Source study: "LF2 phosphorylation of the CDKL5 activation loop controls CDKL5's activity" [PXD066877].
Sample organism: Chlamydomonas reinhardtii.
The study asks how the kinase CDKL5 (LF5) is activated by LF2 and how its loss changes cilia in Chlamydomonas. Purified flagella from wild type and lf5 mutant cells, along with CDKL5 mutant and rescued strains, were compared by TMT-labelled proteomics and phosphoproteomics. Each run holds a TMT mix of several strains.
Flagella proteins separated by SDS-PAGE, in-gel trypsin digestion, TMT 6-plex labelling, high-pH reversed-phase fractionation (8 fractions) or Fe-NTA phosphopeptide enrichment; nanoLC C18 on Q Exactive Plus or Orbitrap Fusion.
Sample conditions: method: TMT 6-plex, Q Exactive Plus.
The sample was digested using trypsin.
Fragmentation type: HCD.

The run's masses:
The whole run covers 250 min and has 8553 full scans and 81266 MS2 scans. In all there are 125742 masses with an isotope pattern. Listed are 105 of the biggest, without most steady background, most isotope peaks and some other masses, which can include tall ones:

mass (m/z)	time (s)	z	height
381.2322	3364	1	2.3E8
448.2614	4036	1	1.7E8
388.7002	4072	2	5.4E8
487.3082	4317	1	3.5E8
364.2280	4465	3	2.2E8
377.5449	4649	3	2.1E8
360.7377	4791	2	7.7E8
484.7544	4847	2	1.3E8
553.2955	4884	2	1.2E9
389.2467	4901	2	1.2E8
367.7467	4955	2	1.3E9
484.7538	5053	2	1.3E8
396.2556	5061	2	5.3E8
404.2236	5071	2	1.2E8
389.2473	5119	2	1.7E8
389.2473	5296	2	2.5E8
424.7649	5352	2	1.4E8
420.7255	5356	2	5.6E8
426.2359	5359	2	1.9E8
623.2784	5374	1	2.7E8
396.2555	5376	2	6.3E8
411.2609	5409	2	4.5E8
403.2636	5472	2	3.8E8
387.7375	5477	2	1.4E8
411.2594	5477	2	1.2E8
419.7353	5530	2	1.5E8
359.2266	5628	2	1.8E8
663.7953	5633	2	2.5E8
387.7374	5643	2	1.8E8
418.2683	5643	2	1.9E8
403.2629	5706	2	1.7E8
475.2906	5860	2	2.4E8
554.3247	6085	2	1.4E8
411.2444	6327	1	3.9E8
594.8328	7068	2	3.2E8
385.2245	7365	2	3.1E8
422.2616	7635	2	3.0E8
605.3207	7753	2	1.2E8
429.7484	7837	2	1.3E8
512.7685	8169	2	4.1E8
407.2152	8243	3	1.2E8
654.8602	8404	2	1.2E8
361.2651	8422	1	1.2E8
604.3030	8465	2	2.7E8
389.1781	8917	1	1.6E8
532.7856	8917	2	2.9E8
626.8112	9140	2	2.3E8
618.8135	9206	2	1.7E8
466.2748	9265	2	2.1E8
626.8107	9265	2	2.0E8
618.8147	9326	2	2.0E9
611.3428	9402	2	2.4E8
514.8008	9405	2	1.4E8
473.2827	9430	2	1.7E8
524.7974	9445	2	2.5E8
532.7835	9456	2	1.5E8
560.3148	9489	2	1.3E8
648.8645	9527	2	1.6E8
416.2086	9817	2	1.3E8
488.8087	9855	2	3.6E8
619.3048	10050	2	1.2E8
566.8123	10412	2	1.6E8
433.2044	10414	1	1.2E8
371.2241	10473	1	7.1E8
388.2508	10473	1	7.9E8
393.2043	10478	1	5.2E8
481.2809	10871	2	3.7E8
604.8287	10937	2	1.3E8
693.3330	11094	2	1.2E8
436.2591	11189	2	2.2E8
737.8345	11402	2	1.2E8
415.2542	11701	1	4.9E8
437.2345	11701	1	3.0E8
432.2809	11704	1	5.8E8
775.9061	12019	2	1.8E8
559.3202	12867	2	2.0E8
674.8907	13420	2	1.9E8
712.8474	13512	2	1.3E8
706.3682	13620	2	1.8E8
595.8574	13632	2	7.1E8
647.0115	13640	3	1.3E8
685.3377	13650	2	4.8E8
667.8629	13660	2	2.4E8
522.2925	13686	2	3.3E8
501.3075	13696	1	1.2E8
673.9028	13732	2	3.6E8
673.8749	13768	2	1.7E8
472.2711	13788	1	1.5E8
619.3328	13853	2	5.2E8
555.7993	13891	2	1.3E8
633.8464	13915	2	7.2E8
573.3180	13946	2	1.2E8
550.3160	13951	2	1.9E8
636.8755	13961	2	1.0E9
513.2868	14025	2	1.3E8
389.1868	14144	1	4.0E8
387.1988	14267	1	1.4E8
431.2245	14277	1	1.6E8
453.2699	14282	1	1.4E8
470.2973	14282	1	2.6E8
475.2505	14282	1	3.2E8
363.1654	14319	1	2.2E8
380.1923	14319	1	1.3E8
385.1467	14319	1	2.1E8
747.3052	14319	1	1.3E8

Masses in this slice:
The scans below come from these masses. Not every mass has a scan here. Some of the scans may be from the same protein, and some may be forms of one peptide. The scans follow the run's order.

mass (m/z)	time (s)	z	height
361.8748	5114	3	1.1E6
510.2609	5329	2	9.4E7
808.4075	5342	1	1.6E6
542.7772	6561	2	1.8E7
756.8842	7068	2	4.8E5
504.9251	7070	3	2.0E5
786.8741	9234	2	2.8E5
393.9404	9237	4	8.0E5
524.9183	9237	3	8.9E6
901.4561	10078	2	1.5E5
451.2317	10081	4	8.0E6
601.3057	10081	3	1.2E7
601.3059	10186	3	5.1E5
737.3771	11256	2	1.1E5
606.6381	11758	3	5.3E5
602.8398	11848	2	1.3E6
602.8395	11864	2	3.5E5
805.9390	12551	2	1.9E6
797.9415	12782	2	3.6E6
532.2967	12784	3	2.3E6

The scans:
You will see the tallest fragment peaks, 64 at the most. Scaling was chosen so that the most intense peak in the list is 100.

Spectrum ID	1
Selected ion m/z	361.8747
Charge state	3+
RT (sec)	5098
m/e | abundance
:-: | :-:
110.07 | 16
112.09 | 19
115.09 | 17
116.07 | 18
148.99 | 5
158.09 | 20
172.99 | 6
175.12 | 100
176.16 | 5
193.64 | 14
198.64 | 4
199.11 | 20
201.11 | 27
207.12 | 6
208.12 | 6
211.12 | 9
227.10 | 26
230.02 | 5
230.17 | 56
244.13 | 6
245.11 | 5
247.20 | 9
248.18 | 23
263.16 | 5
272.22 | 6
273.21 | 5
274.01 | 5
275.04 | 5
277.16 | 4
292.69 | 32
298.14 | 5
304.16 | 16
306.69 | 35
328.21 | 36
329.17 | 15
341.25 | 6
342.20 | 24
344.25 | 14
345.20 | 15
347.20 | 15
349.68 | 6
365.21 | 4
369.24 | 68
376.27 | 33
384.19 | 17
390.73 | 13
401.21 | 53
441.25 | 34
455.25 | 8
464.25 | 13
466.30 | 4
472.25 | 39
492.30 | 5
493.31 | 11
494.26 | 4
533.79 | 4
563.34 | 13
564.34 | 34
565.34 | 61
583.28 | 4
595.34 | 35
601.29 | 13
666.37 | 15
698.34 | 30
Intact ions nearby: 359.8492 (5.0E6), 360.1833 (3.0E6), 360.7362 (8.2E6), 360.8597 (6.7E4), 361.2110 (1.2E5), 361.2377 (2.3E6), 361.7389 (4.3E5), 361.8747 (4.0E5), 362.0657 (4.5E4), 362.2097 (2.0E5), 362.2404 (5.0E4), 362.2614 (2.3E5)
Assignment: (tmt)-RPEAPER, probability 99%
Source protein: Uncharacterized protein (CHLRE_17g742000v5, A0A2K3CRU7)
Identified fragments:
112.09: immonium R-NH3
158.09: y1-NH3
175.12: y1
193.64: b1²⁺
201.11: y3²⁺
230.17: intact tag
298.14: int. PEA
304.16: y2
306.69: b3²⁺
342.20: b4²⁺
349.68: y6²⁺
384.19: y3-NH3
390.73: b5²⁺
401.21: y3
455.25: b6²⁺
466.30: b2-NH3
472.25: y4
583.28: y5-H2O
595.34: b3-NH3
601.29: y5
666.37: b4-NH3
698.34: y6

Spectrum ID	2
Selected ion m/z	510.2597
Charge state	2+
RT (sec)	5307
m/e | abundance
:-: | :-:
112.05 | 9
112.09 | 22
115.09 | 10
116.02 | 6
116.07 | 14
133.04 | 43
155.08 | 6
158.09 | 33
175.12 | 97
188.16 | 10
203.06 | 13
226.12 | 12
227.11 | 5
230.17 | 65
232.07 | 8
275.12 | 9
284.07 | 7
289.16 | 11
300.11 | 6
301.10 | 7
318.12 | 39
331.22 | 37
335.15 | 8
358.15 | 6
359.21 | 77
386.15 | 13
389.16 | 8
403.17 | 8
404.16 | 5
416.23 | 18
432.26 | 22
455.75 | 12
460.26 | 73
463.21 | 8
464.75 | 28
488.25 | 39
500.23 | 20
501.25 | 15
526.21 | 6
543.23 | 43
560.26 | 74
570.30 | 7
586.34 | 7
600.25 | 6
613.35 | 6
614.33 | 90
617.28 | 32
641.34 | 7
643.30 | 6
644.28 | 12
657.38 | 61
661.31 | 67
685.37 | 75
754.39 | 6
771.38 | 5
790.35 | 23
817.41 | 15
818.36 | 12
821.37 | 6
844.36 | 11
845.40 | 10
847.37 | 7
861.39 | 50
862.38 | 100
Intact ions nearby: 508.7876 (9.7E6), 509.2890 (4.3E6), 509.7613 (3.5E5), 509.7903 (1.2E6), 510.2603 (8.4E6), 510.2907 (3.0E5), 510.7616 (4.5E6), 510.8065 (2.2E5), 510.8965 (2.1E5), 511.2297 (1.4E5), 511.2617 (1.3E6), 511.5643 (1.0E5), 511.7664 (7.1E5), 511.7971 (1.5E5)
Assignment: (tmt)-ETPGAC(cam)R, probability 99%
Source protein: Uncharacterized protein (CHLRE_08g375050v5, A8IZF3)
Identified fragments:
112.09: immonium R-NH3
133.04: immonium C(cam)
155.08: int. PG
158.09: y1-NH3
175.12: y1
226.12: int. PGA
230.17: intact tag
232.07: int. AC(cam)
318.12: y2-NH3
331.22: a1
335.15: y2
359.21: b1
386.15: int. PGAC(cam)
389.16: y3-NH3
432.26: a2
460.26: b2
463.21: y4
501.25: p-H2O²⁺
543.23: y5-NH3
560.26: y5
586.34: a4
614.33: b4
643.30: y6-H2O
644.28: y6-NH3
657.38: a5
661.31: y6
685.37: b5
845.40: b6

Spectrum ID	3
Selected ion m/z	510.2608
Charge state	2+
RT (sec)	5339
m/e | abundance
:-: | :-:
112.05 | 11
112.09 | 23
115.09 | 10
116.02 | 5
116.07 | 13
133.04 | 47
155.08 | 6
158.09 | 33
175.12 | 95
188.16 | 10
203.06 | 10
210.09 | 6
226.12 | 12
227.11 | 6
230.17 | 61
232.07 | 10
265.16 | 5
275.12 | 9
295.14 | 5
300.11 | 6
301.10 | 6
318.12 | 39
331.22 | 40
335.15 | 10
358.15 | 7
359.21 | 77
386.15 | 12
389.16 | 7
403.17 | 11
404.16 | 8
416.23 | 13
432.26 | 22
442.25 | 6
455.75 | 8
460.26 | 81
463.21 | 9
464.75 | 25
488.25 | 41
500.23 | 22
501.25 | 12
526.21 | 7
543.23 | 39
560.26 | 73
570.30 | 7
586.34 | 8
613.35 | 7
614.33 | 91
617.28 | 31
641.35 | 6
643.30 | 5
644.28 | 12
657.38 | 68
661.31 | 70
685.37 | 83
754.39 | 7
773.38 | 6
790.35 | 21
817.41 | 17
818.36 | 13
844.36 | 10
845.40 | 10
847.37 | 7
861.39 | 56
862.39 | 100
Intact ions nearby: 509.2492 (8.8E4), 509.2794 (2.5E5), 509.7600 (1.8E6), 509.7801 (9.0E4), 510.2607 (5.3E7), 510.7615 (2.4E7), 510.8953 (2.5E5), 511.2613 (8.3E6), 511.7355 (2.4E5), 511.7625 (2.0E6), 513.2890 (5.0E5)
Same precursor as scan 2. Shared peaks include that scan's b4, b5, b6, y1, y2, y4, y5 and y6.
Assignment: (tmt)-ETPGAC(cam)R, probability 99%
Source protein: Uncharacterized protein (CHLRE_08g375050v5, A8IZF3)
Identified fragments:
112.09: immonium R-NH3
133.04: immonium C(cam)
155.08: int. PG
158.09: y1-NH3
175.12: y1
226.12: int. PGA
230.17: intact tag
232.07: int. AC(cam)
318.12: y2-NH3
331.22: a1
335.15: y2
359.21: b1
386.15: int. PGAC(cam)
389.16: y3-NH3
432.26: a2
442.25: b2-H2O
460.26: b2
463.21: y4
501.25: p-H2O²⁺
543.23: y5-NH3
560.26: y5
586.34: a4
614.33: b4
643.30: y6-H2O
644.28: y6-NH3
657.38: a5
661.31: y6
685.37: b5
845.40: b6

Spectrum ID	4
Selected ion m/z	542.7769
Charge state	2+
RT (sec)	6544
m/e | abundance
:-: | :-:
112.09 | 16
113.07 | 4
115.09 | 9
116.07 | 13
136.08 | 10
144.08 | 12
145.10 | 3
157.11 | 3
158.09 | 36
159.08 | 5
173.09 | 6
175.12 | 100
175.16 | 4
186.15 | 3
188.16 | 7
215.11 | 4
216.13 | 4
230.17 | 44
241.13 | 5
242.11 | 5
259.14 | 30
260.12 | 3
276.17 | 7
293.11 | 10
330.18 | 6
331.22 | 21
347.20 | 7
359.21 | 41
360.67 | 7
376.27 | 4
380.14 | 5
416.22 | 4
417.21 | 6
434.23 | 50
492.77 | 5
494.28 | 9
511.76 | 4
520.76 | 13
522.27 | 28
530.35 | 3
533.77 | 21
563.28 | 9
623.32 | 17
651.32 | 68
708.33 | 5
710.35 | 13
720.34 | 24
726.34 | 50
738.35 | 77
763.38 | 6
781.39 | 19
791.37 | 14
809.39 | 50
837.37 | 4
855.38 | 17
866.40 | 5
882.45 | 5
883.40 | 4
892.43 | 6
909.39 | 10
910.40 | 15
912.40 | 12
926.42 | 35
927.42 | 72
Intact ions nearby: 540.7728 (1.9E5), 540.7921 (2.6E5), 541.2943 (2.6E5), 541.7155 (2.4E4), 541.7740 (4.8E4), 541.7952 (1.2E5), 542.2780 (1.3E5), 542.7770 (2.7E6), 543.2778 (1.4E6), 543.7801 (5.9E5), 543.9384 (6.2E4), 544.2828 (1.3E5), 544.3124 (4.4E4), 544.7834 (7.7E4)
Assignment: (tmt)-EYESATR, probability 99%
Source protein: Uncharacterized protein (CHLRE_08g375050v5, A8IZF3)
Identified fragments:
112.09: immonium R-NH3
136.08: immonium Y
145.10: int. AT-CO
157.11: y1-H2O
158.09: y1-NH3
159.08: int. SA
173.09: int. AT
175.12: y1
230.17: intact tag
242.11: int. SAT-H2O
259.14: y2-NH3
260.12: int. SAT
276.17: y2
293.11: int. YE
330.18: y3-NH3
331.22: a1
347.20: y3
359.21: b1
380.14: int. YES
416.22: y4-H2O
417.21: y4-NH3
434.23: y4
494.28: a2
522.27: b2
533.77: p-H2O²⁺
563.28: y5
623.32: a3
651.32: b3
708.33: y6-H2O
710.35: a4
720.34: b4-H2O
726.34: y6
738.35: b4
781.39: a5
791.37: b5-H2O
809.39: b5
892.43: b6-H2O

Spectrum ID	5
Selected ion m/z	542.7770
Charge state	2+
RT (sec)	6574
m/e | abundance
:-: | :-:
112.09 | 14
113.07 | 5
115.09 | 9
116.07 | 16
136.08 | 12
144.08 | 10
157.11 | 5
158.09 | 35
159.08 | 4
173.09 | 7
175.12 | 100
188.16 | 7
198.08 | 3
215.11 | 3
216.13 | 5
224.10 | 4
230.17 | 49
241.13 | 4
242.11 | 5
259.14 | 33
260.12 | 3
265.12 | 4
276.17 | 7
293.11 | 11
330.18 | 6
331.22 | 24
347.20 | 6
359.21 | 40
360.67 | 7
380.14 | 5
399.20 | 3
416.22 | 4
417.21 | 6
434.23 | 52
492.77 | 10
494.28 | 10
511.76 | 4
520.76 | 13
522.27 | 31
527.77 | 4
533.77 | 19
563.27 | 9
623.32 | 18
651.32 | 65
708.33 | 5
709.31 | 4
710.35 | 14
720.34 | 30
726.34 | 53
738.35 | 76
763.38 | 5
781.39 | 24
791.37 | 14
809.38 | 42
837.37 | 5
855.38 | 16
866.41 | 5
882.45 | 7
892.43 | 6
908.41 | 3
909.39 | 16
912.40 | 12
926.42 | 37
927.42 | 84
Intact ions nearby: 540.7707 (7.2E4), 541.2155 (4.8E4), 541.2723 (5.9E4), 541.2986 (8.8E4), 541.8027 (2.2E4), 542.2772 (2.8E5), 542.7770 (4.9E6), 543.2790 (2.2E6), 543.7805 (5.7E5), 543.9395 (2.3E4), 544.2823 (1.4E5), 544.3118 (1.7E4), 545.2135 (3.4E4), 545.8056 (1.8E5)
Same precursor as scan 4. The peaks in common include that scan's b4, b5, y1, y2, y3, y4, y5 and y6.
Assignment: (tmt)-EYESATR, probability 99%
Source protein: Uncharacterized protein (CHLRE_08g375050v5, A8IZF3)
Identified fragments:
112.09: immonium R-NH3
136.08: immonium Y
157.11: y1-H2O
158.09: y1-NH3
159.08: int. SA
173.09: int. AT
175.12: y1
230.17: intact tag
242.11: int. SAT-H2O
259.14: y2-NH3
260.12: int. SAT
265.12: int. YE-CO
276.17: y2
293.11: int. YE
330.18: y3-NH3
331.22: a1
347.20: y3
359.21: b1
380.14: int. YES
416.22: y4-H2O
417.21: y4-NH3
434.23: y4
494.28: a2
522.27: b2
533.77: p-H2O²⁺
563.27: y5
623.32: a3
651.32: b3
708.33: y6-H2O
709.31: y6-NH3
710.35: a4
720.34: b4-H2O
726.34: y6
738.35: b4
781.39: a5
791.37: b5-H2O
809.38: b5
892.43: b6-H2O

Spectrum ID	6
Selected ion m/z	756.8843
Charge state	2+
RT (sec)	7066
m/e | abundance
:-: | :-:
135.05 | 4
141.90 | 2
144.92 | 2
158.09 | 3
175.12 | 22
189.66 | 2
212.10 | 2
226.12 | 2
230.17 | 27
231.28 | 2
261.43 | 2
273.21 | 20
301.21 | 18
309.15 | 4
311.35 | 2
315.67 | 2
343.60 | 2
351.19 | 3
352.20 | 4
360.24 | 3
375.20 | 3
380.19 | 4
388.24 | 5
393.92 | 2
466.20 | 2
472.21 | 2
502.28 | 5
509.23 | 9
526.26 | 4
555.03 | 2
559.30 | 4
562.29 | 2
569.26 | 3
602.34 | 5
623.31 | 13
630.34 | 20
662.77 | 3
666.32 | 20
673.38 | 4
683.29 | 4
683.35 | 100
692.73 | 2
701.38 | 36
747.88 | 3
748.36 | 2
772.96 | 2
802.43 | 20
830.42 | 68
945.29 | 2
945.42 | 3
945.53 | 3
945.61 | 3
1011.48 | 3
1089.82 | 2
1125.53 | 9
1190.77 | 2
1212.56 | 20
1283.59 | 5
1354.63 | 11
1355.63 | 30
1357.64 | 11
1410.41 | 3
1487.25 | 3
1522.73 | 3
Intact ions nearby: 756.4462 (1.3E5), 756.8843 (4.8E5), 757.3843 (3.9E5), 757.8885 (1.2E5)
Assignment: (tmt)-ASGGGAAEPPNAER, probability 99%
Source protein: Uncharacterized protein (CHLRE_06g310400v5, A0A2K3DRS7)
Identified fragments:
158.09: y1-NH3
175.12: y1
212.10: int. PN
230.17: intact tag
273.21: a1
301.21: b1
309.15: int. PPN
360.24: a2
375.20: y3
380.19: int. PPNA
388.24: b2
472.21: y4-NH3
502.28: b4
509.23: int. PPNAE
559.30: b5
569.26: y5-NH3
602.34: a6
630.34: b6
666.32: y6-NH3
673.38: a7
683.35: y6
701.38: b7
747.88: p-H2O²⁺
802.43: a8
830.42: b8
1011.48: y10
1125.53: y12
1212.56: y13

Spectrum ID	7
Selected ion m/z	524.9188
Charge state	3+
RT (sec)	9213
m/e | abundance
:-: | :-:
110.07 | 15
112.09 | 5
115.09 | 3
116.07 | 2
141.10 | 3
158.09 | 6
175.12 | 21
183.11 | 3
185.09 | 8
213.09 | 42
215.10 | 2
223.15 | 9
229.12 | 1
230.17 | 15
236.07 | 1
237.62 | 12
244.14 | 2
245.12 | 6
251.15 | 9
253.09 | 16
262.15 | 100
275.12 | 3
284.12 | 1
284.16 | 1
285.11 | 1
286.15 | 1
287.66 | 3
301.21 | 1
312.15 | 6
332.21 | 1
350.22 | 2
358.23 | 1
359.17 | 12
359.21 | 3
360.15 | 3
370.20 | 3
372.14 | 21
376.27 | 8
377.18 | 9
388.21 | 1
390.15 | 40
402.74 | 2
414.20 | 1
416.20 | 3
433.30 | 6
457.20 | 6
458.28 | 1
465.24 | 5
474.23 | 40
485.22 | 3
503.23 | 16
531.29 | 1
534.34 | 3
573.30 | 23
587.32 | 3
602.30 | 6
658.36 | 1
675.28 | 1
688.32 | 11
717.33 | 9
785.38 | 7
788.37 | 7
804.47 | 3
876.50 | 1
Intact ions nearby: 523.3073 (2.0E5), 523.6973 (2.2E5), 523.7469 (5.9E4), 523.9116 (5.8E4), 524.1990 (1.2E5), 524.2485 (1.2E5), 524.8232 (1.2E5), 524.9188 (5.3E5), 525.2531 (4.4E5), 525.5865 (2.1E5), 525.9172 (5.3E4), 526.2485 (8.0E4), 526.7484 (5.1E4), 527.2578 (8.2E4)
Assignment: DHHIVDAPDVPDSR, probability 99%
Source protein: Uncharacterized protein (CHLRE_08g375050v5, A8IZF3)
Identified fragments:
110.07: immonium H
112.09: immonium R-NH3
158.09: y1-NH3
175.12: y1
185.09: int. PD-CO
213.09: int. PD
215.10: int. VD
223.15: int. HI-CO
237.62: y4²⁺
244.14: y2-H2O
245.12: y2-NH3
251.15: int. HI
253.09: b2
262.15: y2
275.12: int. HH
284.12: int. DAP
312.15: int. PDV
350.22: int. HIV
359.17: b6²⁺
360.15: y3-NH3
372.14: b3-H2O
377.18: y3
388.21: int. HHI
390.15: b3
457.20: y4-NH3
465.24: int. HIVD
474.23: y4
485.22: b4-H2O
503.23: b4
573.30: y5
602.30: b5
688.32: y6
717.33: b6
785.38: y7
788.37: b7

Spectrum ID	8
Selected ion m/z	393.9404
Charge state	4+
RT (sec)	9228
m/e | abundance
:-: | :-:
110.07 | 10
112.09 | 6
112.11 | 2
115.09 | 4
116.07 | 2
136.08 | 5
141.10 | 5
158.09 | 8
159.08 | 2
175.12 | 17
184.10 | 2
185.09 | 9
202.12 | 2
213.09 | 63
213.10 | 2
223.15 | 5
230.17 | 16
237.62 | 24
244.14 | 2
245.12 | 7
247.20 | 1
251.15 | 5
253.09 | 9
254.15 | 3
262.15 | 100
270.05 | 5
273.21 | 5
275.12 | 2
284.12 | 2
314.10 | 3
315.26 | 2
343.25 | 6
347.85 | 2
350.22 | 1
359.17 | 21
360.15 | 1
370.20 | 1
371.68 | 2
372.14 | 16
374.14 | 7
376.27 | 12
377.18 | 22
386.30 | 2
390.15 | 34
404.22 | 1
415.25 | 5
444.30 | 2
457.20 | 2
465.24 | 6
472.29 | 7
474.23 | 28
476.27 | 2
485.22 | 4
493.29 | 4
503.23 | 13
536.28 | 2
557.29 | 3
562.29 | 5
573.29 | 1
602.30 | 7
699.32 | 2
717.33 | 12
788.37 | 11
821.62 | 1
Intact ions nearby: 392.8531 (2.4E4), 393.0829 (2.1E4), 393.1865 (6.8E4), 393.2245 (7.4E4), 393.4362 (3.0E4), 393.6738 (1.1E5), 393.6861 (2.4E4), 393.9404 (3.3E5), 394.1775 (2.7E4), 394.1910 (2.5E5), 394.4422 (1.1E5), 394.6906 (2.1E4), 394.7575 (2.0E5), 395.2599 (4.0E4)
The same neutral mass as scan 7, at another charge and at about the same time. Recurring here: that scan's b6²⁺, b7, y1, y2, y3, y4, y4²⁺ and y5.
Assignment: DHHIVDAPDVPDSR, probability 99%
Source protein: Uncharacterized protein (CHLRE_08g375050v5, A8IZF3)
Identified fragments:
110.07: immonium H
112.09: immonium R-NH3
158.09: y1-NH3
175.12: y1
185.09: int. PD-CO
213.09: int. PD
223.15: int. HI-CO
237.62: y4²⁺
244.14: y2-H2O
245.12: y2-NH3
251.15: int. HI
253.09: b2
262.15: y2
275.12: int. HH
284.12: int. DAP
350.22: int. HIV
359.17: b6²⁺
360.15: y3-NH3
372.14: b3-H2O
377.18: y3
390.15: b3
457.20: y4-NH3
465.24: int. HIVD
474.23: y4
485.22: b4-H2O
503.23: b4
573.29: y5
602.30: b5
699.32: b6-H2O
717.33: b6
788.37: b7

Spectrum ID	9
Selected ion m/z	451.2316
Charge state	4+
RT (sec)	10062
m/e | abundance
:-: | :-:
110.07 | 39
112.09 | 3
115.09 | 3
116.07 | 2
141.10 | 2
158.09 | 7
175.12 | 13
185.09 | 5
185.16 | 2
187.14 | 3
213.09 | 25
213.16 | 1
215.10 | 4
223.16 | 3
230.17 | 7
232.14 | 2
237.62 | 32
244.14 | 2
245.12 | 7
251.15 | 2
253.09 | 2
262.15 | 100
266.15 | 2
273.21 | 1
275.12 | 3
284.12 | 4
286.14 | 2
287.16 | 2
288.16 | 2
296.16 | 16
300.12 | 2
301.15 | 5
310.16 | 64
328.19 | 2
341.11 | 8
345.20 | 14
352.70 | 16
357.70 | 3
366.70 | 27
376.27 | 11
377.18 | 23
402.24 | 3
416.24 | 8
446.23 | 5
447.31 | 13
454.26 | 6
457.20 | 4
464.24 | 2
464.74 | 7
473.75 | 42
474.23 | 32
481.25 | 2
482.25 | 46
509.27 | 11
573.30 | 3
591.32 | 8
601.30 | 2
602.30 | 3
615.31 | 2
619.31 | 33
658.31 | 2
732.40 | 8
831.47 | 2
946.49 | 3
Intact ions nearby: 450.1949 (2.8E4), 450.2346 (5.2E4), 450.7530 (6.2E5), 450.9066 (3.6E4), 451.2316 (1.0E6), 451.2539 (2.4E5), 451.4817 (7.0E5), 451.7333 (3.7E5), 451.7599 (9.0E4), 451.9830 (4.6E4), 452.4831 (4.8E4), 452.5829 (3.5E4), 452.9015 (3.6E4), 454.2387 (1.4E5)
Compared with scan 7, this peptide measures about 229.16 Da heavier. Shared peaks include scan 7's y1, y2, y3, y4, y4²⁺ and y5. Moved by the same mass: scan 7's b2 to 482.25, b3 to 619.31, b4 to 732.40, b5 to 831.47, b6 to 946.49.
Assignment: (tmt)-DHHIVDAPDVPDSR, probability 99%
Source protein: Uncharacterized protein (CHLRE_08g375050v5, A8IZF3)
Identified fragments:
110.07: immonium H
112.09: immonium R-NH3
158.09: y1-NH3
175.12: y1
185.09: int. PD-CO
185.16: int. IV-CO
213.09: int. PD
213.16: int. IV
215.10: int. VD
223.16: int. HI-CO
230.17: intact tag
237.62: y4²⁺
244.14: y2-H2O
245.12: y2-NH3
251.15: int. HI
262.15: y2
275.12: int. HH
284.12: int. DAP
286.14: int. VDA
300.12: int. PDS
301.15: b3-H2O²⁺
310.16: b3²⁺
328.19: int. IVD
345.20: b1
357.70: b4-H2O²⁺
366.70: b4²⁺
377.18: y3
416.24: b5²⁺
454.26: a2
457.20: y4-NH3
464.24: b2-H2O
464.74: b6-H2O²⁺
473.75: b6²⁺
474.23: y4
482.25: b2
509.27: b7²⁺
573.30: y5
591.32: a3
601.30: b3-H2O
615.31: b9²⁺
619.31: b3
732.40: b4
831.47: b5
946.49: b6

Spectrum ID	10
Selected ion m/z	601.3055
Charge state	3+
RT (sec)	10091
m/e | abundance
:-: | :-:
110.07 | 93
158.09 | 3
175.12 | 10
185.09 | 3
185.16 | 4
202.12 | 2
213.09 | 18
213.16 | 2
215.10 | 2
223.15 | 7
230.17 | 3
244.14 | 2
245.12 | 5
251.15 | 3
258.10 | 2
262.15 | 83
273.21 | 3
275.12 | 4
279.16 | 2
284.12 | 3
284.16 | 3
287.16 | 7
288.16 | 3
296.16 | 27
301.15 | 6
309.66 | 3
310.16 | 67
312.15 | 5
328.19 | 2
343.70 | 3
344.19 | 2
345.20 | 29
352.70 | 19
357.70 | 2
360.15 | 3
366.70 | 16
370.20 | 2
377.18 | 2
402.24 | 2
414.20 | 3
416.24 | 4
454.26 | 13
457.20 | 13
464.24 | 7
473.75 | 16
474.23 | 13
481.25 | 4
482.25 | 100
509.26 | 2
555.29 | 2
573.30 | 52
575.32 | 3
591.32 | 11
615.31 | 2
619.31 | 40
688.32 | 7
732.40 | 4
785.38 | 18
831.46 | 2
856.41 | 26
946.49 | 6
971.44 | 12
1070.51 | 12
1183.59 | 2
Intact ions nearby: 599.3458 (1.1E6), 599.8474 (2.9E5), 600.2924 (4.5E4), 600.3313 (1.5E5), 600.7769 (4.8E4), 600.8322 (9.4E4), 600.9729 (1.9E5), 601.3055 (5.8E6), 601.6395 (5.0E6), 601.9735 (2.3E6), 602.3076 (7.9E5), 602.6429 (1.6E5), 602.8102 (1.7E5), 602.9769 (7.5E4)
Same neutral mass as scan 9, at another charge and at about the same time. The peaks in common include scan 9's b6²⁺, b7²⁺, b9²⁺, y1, y2, y3, y4 and y5.
Assignment: (tmt)-DHHIVDAPDVPDSR, probability 99%
Source protein: Uncharacterized protein (CHLRE_08g375050v5, A8IZF3)
Identified fragments:
110.07: immonium H
158.09: y1-NH3
175.12: y1
185.09: int. PD-CO
185.16: int. IV-CO
213.09: int. PD
213.16: int. IV
215.10: int. VD
223.15: int. HI-CO
230.17: intact tag
244.14: y2-H2O
245.12: y2-NH3
251.15: int. HI
262.15: y2
275.12: int. HH
284.12: int. DAP
301.15: b3-H2O²⁺
310.16: b3²⁺
312.15: int. PDV
328.19: int. IVD
345.20: b1
357.70: b4-H2O²⁺
360.15: y3-NH3
366.70: b4²⁺
377.18: y3
416.24: b5²⁺
454.26: a2
457.20: y4-NH3
464.24: b2-H2O
473.75: b6²⁺
474.23: y4
482.25: b2
509.26: b7²⁺
555.29: y5-H2O
573.30: y5
591.32: a3
615.31: b9²⁺
619.31: b3
688.32: y6
732.40: b4
785.38: y7
831.46: b5
856.41: y8
946.49: b6
971.44: y9
1070.51: y10
1183.59: y11

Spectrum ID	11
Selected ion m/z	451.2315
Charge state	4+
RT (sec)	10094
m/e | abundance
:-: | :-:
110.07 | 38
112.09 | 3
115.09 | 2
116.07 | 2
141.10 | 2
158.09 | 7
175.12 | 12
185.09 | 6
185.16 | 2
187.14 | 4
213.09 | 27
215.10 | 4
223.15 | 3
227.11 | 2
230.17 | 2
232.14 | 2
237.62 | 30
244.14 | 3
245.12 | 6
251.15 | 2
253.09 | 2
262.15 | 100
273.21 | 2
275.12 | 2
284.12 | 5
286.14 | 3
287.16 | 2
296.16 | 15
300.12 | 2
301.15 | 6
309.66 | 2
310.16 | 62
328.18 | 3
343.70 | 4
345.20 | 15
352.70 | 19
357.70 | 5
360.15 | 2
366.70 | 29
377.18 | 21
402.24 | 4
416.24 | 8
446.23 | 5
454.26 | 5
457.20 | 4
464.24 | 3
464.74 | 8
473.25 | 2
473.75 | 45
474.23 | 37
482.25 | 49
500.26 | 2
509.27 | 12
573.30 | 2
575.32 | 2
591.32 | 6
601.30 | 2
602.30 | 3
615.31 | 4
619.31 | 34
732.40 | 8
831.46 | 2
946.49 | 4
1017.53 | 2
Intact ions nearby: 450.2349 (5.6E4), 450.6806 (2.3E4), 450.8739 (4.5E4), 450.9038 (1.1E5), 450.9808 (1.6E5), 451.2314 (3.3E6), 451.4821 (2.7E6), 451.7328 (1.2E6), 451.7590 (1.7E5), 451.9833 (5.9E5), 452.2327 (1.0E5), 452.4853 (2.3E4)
The same precursor as scan 9. The peaks in common include that scan's b7²⁺, b9²⁺, y1, y2, y3, y4, y4²⁺ and y5.
Assignment: (tmt)-DHHIVDAPDVPDSR, probability 99%
Source protein: Uncharacterized protein (CHLRE_08g375050v5, A8IZF3)
Identified fragments:
110.07: immonium H
112.09: immonium R-NH3
158.09: y1-NH3
175.12: y1
185.09: int. PD-CO
213.09: int. PD
215.10: int. VD
223.15: int. HI-CO
230.17: intact tag
237.62: y4²⁺
244.14: y2-H2O
245.12: y2-NH3
251.15: int. HI
262.15: y2
275.12: int. HH
284.12: int. DAP
286.14: int. VDA
300.12: int. PDS
301.15: b3-H2O²⁺
310.16: b3²⁺
328.18: int. IVD
345.20: b1
357.70: b4-H2O²⁺
360.15: y3-NH3
366.70: b4²⁺
377.18: y3
416.24: b5²⁺
454.26: a2
457.20: y4-NH3
464.24: b2-H2O
464.74: b6-H2O²⁺
473.75: b6²⁺
474.23: y4
482.25: b2
500.26: b7-H2O²⁺
509.27: b7²⁺
573.30: y5
591.32: a3
601.30: b3-H2O
615.31: b9²⁺
619.31: b3
732.40: b4
831.46: b5
946.49: b6
1017.53: b7

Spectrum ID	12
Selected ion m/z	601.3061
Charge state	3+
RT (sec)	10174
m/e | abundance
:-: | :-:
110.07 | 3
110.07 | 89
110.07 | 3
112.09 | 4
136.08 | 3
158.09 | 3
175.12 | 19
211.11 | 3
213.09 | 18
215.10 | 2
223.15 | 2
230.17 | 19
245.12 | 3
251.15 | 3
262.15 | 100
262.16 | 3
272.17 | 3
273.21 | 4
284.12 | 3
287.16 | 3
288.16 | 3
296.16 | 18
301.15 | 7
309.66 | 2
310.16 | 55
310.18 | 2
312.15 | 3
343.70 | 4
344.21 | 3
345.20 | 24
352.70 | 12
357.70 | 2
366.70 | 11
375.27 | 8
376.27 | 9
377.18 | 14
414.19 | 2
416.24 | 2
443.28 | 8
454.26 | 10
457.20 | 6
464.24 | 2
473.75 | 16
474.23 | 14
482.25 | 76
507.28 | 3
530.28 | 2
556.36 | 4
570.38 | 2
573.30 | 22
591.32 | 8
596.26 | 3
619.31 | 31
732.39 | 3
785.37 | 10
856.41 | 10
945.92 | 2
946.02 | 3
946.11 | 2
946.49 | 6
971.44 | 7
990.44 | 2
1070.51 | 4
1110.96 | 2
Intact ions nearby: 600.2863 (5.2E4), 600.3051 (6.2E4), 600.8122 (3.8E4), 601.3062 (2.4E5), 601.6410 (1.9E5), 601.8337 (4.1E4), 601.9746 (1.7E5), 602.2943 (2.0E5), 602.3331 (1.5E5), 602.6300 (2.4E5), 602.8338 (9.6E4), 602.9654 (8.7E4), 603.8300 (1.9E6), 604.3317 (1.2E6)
Same neutral mass as scan 11, in a different charge state. Shared peaks include that scan's b5²⁺, b6, b6²⁺, y1, y2, y3, y4 and y5.
Assignment: (tmt)-DHHIVDAPDVPDSR, probability 99%
Source protein: Uncharacterized protein (CHLRE_08g375050v5, A8IZF3)
Identified fragments:
110.07: immonium H
112.09: immonium R-NH3
158.09: y1-NH3
175.12: y1
213.09: int. PD
215.10: int. VD
223.15: int. HI-CO
230.17: intact tag
245.12: y2-NH3
251.15: int. HI
262.15: y2
284.12: int. DAP
301.15: b3-H2O²⁺
310.16: b3²⁺
312.15: int. PDV
345.20: b1
357.70: b4-H2O²⁺
366.70: b4²⁺
377.18: y3
416.24: b5²⁺
454.26: a2
457.20: y4-NH3
464.24: b2-H2O
473.75: b6²⁺
474.23: y4
482.25: b2
573.30: y5
591.32: a3
619.31: b3
732.39: b4
785.37: y7
856.41: y8
946.49: b6
971.44: y9
1070.51: y10

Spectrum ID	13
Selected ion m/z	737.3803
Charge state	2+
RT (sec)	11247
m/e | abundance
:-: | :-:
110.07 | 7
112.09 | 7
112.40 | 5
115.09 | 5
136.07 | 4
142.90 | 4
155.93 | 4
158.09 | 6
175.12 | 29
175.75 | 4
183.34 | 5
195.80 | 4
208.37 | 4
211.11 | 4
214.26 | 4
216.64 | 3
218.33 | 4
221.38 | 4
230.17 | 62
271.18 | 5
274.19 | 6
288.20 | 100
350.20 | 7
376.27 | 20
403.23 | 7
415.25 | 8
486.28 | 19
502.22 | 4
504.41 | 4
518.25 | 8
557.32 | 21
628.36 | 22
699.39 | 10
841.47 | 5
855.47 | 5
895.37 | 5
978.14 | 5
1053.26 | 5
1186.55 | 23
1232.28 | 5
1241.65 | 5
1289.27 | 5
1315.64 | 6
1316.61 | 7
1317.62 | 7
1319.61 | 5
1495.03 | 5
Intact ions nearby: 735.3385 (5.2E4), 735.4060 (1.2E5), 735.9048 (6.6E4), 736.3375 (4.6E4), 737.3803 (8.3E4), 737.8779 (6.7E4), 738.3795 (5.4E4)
Assignment: (tmt)-GGAAAAAAADDDLR, probability 99%
Source protein: Uncharacterized protein (CHLRE_17g742000v5, A0A2K3CRU7)
Identified fragments:
112.09: immonium R-NH3
158.09: y1-NH3
175.12: y1
230.17: intact tag
271.18: y2-NH3
288.20: y2
403.23: y3
415.25: b3
486.28: b4
518.25: y4
557.32: b5
628.36: b6
699.39: b7
841.47: b9
1186.55: b12

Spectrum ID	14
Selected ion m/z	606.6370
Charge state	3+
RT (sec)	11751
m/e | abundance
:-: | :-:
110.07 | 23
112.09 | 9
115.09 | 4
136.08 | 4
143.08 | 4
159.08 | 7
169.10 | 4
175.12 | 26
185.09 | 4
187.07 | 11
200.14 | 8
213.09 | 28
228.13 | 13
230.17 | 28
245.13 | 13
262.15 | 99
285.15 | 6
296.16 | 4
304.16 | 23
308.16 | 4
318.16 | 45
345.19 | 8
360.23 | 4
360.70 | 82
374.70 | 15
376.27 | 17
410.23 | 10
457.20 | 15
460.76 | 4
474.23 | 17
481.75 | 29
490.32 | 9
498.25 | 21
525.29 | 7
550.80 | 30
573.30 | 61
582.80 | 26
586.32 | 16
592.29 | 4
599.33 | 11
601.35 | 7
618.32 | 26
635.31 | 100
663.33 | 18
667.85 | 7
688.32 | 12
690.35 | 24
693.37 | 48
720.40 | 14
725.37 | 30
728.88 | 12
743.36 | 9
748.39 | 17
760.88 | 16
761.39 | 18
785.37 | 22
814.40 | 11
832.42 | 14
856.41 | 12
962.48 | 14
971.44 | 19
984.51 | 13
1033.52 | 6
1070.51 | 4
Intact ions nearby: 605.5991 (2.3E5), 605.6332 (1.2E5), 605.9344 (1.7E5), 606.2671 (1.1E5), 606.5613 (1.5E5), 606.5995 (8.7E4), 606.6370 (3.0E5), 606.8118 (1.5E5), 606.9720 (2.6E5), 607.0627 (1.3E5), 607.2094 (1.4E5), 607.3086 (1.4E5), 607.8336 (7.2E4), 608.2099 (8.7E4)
Compared with scan 9, the neutral mass is about 15.99 Da heavier. The peaks in common include that scan's b1, y1, y2, y4 and y5. Moved by the same mass, divided by the ion's charge: that scan's b2 to 498.25, b3 to 635.31, b3²⁺ to 318.16, b4 to 748.39, b4²⁺ to 374.70.
Assignment: (tmt)-DH(ox)HIVDAPDVPDSR, probability 75%
Source protein: Uncharacterized protein (CHLRE_08g375050v5, A8IZF3), if the peptide is right
Identified fragments:
110.07: immonium H
112.09: immonium R-NH3
159.08: int. DA-CO
169.10: int. AP
175.12: y1
185.09: int. PD-CO
187.07: int. DA
213.09: int. PD
230.17: intact tag
262.15: y2
318.16: b3²⁺
345.19: b1
374.70: b4²⁺
457.20: y4-NH3
474.23: y4
481.75: b6²⁺
498.25: b2
573.30: y5
592.29: y11²⁺
635.31: b3
688.32: y6
720.40: a4
748.39: b4
785.37: y7
856.41: y8
962.48: b6
971.44: y9
1033.52: b7
1070.51: y10

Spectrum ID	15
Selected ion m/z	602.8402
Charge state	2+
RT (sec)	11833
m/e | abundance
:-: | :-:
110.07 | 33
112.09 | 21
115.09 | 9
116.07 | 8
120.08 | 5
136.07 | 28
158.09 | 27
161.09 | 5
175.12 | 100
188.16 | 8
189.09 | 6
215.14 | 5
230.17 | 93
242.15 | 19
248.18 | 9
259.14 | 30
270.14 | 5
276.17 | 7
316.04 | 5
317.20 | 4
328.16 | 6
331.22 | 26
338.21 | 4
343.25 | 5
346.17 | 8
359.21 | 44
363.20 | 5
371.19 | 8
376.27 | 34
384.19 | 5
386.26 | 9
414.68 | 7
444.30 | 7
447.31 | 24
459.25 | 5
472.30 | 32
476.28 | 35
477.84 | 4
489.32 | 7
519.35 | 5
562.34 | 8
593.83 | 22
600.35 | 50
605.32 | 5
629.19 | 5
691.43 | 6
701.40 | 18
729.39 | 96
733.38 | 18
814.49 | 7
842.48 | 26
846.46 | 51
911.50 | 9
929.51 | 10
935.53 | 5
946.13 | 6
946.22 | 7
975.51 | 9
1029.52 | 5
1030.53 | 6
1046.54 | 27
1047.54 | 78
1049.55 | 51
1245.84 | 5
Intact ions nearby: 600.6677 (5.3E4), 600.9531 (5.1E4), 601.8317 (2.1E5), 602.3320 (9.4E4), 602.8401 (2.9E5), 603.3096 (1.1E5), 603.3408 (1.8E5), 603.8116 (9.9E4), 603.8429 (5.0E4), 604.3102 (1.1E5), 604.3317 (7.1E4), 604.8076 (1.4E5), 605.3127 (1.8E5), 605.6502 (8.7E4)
Assignment: (tmt)-ELQELSTR, probability 99%
Source protein: Uncharacterized protein (CHLRE_06g310400v5, A0A2K3DRS7)
Identified fragments:
112.09: immonium R-NH3
158.09: y1-NH3
161.09: int. ST-CO
175.12: y1
189.09: int. ST
230.17: intact tag
242.15: int. LQ
259.14: y2-NH3
276.17: y2
331.22: a1
346.17: y3-NH3
359.21: b1
363.20: y3
371.19: int. LQE
444.30: a2
459.25: y4-NH3
472.30: b2
476.28: y4
593.83: p-H2O²⁺
600.35: b3
605.32: y5
701.40: a4
729.39: b4
733.38: y6
814.49: a5
842.48: b5
846.46: y7
911.50: b6-H2O
929.51: b6

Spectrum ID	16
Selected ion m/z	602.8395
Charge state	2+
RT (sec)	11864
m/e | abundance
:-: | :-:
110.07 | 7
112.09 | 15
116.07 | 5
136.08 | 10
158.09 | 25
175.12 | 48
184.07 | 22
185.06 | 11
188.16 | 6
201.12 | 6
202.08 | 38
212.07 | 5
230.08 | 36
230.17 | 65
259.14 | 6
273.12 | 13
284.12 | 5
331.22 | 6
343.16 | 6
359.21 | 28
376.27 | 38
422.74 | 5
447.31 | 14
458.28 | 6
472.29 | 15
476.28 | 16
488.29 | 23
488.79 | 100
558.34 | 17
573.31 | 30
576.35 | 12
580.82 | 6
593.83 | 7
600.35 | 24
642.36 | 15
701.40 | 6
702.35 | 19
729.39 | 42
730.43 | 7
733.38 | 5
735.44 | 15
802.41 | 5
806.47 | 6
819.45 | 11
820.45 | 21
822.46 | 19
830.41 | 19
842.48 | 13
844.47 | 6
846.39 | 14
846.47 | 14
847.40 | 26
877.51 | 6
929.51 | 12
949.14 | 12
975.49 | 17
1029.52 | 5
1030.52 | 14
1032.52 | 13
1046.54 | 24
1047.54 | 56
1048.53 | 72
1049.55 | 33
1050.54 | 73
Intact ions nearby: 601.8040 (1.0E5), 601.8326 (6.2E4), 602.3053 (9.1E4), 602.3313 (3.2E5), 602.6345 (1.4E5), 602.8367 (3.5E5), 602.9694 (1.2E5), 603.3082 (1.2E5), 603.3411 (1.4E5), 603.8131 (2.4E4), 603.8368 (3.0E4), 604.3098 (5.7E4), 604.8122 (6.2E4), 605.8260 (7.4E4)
Same precursor as scan 15. Shared peaks include scan 15's b3, b4, b5, b6, y1, y4, y6 and y7.
Assignment: (tmt)-ELQELSTR, probability 99%
Source protein: Uncharacterized protein (CHLRE_06g310400v5, A0A2K3DRS7)
Identified fragments:
112.09: immonium R-NH3
158.09: y1-NH3
175.12: y1
230.17: intact tag
259.14: y2-NH3
331.22: a1
359.21: b1
472.29: b2
476.28: y4
593.83: p-H2O²⁺
600.35: b3
701.40: a4
729.39: b4
733.38: y6
842.48: b5
846.47: y7
929.51: b6

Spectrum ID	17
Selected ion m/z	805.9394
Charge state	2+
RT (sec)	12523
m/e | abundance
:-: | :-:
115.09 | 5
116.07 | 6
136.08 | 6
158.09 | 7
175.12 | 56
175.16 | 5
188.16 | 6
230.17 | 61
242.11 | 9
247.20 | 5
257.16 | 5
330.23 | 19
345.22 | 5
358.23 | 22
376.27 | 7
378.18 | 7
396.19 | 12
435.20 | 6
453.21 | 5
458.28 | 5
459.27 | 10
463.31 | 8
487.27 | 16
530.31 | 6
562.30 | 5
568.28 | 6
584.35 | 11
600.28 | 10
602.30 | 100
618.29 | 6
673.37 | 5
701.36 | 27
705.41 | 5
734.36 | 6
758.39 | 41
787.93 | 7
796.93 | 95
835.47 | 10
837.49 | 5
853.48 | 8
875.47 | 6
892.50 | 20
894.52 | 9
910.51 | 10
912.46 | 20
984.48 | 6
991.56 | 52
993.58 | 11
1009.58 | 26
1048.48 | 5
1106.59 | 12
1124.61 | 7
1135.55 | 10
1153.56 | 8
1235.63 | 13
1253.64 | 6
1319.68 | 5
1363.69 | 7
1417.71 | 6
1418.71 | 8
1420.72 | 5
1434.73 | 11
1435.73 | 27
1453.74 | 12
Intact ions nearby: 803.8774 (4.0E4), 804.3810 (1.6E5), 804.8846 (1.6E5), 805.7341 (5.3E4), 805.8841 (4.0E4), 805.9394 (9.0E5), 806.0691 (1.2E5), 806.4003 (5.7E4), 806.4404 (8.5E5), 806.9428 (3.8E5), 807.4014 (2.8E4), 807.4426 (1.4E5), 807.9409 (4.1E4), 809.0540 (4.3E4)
Assignment: (tmt)-QEDVGPGP(ox)QLAVR, probability 35%; (tmt)-QEDVGP(ox)GPQLAVR, probability 15%
The doubt is over which residue is modified.
Source protein: Uncharacterized protein (CHLRE_08g375050v5, A8IZF3), if the peptide is right
Identified fragments for the leading candidate:
158.09: y1-NH3
175.12: y1
230.17: intact tag
242.11: int. P(ox)Q
257.16: y2-NH3
330.23: a1
345.22: y3
358.23: b1
396.19: int. PGP(ox)Q
459.27: a2
487.27: b2
602.30: b3
673.37: a4
701.36: b4
758.39: b5
796.93: p-H2O²⁺
853.48: y8
910.51: y9
912.46: b7
1009.58: y10
1106.59: y11-H2O
1124.61: y11
1135.55: b9-H2O
1153.56: b9
1235.63: y12-H2O
1253.64: y12
1319.68: b11-H2O

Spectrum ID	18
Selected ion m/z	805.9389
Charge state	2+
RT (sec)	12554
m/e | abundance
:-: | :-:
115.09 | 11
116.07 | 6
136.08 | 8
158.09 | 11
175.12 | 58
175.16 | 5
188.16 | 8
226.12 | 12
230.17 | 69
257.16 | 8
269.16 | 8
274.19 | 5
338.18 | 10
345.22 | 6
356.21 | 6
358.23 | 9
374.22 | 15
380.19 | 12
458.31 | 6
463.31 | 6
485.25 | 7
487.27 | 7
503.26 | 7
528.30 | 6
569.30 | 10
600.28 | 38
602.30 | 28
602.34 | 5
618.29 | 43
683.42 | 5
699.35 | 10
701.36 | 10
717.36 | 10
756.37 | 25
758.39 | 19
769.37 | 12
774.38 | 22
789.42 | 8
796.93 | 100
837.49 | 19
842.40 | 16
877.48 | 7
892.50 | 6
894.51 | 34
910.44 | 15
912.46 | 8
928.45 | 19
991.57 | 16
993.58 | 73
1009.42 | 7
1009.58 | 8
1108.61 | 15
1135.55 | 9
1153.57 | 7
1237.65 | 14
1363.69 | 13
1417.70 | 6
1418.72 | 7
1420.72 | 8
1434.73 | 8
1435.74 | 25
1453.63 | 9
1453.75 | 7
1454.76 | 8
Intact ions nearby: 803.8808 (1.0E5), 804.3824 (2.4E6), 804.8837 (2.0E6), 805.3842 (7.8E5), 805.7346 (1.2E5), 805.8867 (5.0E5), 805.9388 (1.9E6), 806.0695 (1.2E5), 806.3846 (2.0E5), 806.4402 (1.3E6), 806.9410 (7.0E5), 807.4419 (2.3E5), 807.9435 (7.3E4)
Assignment: unassigned

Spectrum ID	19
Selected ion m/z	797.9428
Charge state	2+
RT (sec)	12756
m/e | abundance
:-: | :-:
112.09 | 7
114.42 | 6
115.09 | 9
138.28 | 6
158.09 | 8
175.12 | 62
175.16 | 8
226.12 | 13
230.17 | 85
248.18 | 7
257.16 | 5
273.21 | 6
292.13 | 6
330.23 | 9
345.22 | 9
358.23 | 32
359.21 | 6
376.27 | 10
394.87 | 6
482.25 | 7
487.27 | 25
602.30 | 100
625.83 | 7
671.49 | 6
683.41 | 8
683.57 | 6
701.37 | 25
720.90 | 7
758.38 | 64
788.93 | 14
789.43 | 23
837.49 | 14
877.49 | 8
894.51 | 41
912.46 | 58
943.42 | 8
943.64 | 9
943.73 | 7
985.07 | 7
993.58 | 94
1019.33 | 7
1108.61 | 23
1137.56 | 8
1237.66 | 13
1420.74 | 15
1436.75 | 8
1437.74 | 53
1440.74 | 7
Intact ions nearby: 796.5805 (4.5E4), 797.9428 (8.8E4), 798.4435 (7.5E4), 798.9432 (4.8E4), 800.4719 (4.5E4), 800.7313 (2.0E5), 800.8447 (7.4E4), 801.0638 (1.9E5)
Assignment: (tmt)-QEDVGPGPQLAVR, probability 99%
Source protein: Uncharacterized protein (CHLRE_08g375050v5, A8IZF3)
Identified fragments:
112.09: immonium R-NH3
158.09: y1-NH3
175.12: y1
226.12: int. PQ
230.17: intact tag
257.16: y2-NH3
330.23: a1
345.22: y3
358.23: b1
487.27: b2
602.30: b3
683.41: y6
701.37: b4
758.38: b5
788.93: p-H2O²⁺
789.43: p-NH3²⁺
837.49: y8
877.49: y9-NH3
894.51: y9
912.46: b7
993.58: y10
1108.61: y11
1137.56: b9
1237.66: y12

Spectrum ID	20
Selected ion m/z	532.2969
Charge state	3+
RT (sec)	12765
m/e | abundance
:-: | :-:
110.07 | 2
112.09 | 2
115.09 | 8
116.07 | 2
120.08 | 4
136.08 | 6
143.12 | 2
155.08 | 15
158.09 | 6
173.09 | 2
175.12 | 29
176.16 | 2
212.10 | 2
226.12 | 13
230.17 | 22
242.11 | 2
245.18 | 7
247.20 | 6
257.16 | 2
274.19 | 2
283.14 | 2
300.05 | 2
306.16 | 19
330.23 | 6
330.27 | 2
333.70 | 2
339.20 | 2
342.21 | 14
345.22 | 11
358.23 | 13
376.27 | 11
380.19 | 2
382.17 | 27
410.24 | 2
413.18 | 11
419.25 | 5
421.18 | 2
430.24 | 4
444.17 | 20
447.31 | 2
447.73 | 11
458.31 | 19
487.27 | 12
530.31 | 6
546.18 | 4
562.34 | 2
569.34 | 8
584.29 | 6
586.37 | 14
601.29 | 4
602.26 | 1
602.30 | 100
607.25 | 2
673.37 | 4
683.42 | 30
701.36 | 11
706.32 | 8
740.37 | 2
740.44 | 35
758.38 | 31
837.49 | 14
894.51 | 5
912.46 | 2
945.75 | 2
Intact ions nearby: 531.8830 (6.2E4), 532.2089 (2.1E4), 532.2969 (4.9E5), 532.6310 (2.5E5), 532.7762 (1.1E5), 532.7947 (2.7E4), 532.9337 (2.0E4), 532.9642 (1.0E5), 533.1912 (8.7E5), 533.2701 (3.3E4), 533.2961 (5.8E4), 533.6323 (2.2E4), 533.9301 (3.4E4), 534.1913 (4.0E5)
The same neutral mass as scan 19, in a different charge state and at about the same time. The peaks in common include that scan's b4, b5, b7, y1, y3, y6, y8 and y9.
Assignment: (tmt)-QEDVGPGPQLAVR, probability 99%
Source protein: Uncharacterized protein (CHLRE_08g375050v5, A8IZF3)
Identified fragments:
112.09: immonium R-NH3
155.08: int. GP
158.09: y1-NH3
175.12: y1
212.10: int. GPG
226.12: int. PQ
230.17: intact tag
257.16: y2-NH3
274.19: y2
283.14: int. GPQ
330.23: a1
333.70: y6-NH3²⁺
339.20: int. PQL
342.21: y6²⁺
345.22: y3
358.23: b1
380.19: int. PGPQ
410.24: int. PQLA
419.25: y8²⁺
458.31: y4
487.27: b2
569.34: y5-NH3
584.29: b3-H2O
586.37: y5
602.30: b3
673.37: a4
683.42: y6
701.36: b4
740.37: b5-H2O
740.44: y7
758.38: b5
837.49: y8
894.51: y9
912.46: b7

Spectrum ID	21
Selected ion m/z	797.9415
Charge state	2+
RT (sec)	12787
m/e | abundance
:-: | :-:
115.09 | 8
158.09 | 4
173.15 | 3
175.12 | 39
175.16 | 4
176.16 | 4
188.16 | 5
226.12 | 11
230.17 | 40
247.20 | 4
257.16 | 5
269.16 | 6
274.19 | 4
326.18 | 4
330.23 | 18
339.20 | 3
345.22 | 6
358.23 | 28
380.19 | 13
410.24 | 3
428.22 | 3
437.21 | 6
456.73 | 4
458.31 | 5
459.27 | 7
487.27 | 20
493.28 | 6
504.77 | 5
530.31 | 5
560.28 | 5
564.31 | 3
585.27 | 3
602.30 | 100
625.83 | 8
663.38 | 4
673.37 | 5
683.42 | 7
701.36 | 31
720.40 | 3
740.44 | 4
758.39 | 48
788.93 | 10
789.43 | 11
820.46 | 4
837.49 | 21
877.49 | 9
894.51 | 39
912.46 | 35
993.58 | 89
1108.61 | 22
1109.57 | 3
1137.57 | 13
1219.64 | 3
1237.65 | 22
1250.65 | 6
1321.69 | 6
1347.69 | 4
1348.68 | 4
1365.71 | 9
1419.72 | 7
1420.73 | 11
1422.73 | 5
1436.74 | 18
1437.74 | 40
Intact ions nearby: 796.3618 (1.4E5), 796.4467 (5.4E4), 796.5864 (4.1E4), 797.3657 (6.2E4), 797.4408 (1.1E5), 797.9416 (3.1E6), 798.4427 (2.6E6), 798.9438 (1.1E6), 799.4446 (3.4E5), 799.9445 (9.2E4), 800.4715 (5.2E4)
Same neutral mass as scan 20, in a different charge state and at about the same time. Recurring here: that scan's y1, y2, y3, y4, y6, y7, y8 and y9.
Assignment: (tmt)-QEDVGPGPQLAVR, probability 99%
Source protein: Uncharacterized protein (CHLRE_08g375050v5, A8IZF3)
Identified fragments:
158.09: y1-NH3
175.12: y1
226.12: int. PQ
230.17: intact tag
257.16: y2-NH3
274.19: y2
330.23: a1
339.20: int. PQL
345.22: y3
358.23: b1
380.19: int. PGPQ
410.24: int. PQLA
458.31: y4
459.27: a2
487.27: b2
493.28: int. PGPQL
564.31: int. PGPQLA
585.27: b3-NH3
602.30: b3
673.37: a4
683.42: y6
701.36: b4
740.44: y7
758.39: b5
788.93: p-H2O²⁺
789.43: p-NH3²⁺
820.46: y8-NH3
837.49: y8
877.49: y9-NH3
894.51: y9
912.46: b7
993.58: y10
1108.61: y11
1109.57: a9
1137.57: b9
1219.64: y12-H2O
1237.65: y12
1250.65: b10
1321.69: b11

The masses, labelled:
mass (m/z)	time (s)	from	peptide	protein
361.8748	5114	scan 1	(tmt)-RPEAPER	Uncharacterized protein (A0A2K3CRU7)
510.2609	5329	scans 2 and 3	(tmt)-ETPGAC(cam)R	Uncharacterized protein (A8IZF3)
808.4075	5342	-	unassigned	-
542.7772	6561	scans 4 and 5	(tmt)-EYESATR	Uncharacterized protein (A8IZF3)
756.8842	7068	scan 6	(tmt)-ASGGGAAEPPNAER	Uncharacterized protein (A0A2K3DRS7)
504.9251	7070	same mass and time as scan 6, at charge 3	(tmt)-ASGGGAAEPPNAER	Uncharacterized protein (A0A2K3DRS7)
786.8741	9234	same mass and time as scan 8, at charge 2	DHHIVDAPDVPDSR	Uncharacterized protein (A8IZF3)
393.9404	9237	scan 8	DHHIVDAPDVPDSR	Uncharacterized protein (A8IZF3)
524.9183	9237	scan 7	DHHIVDAPDVPDSR	Uncharacterized protein (A8IZF3)
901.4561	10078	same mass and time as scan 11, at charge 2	(tmt)-DHHIVDAPDVPDSR	Uncharacterized protein (A8IZF3)
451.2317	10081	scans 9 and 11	(tmt)-DHHIVDAPDVPDSR	Uncharacterized protein (A8IZF3)
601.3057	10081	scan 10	(tmt)-DHHIVDAPDVPDSR	Uncharacterized protein (A8IZF3)
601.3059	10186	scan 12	(tmt)-DHHIVDAPDVPDSR	Uncharacterized protein (A8IZF3)
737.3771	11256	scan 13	(tmt)-GGAAAAAAADDDLR	Uncharacterized protein (A0A2K3CRU7)
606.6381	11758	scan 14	(tmt)-DH(ox)HIVDAPDVPDSR (uncertain)	Uncharacterized protein (A8IZF3), if the peptide is right
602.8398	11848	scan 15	(tmt)-ELQELSTR	Uncharacterized protein (A0A2K3DRS7)
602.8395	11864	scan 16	(tmt)-ELQELSTR	Uncharacterized protein (A0A2K3DRS7)
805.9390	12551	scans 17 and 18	(tmt)-QEDVGPGP(ox)QLAVR (only a guess)	Uncharacterized protein (A8IZF3), if the peptide is right
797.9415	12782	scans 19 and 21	(tmt)-QEDVGPGPQLAVR	Uncharacterized protein (A8IZF3)
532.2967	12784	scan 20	(tmt)-QEDVGPGPQLAVR	Uncharacterized protein (A8IZF3)

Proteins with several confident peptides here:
- Scans 1 and 13: 2 peptides of Uncharacterized protein (CHLRE_17g742000v5, A0A2K3CRU7). These scans cover residues 162-168 and 636-649 of its 1103 residues.
- Scans 2, 3, 4, 5, 7, 8, 9, 10, 11, 12, 19, 20 and 21: 4 peptides of Uncharacterized protein (CHLRE_08g375050v5, A8IZF3). These scans cover residues 110-123, 133-152 and 236-242 of its 287 residues. Scans 14 and 17 may belong here too.
- Scans 6, 15 and 16: 2 peptides of Uncharacterized protein (CHLRE_06g310400v5, A0A2K3DRS7). These scans cover residues 33-40 and 87-100 of its 750 residues.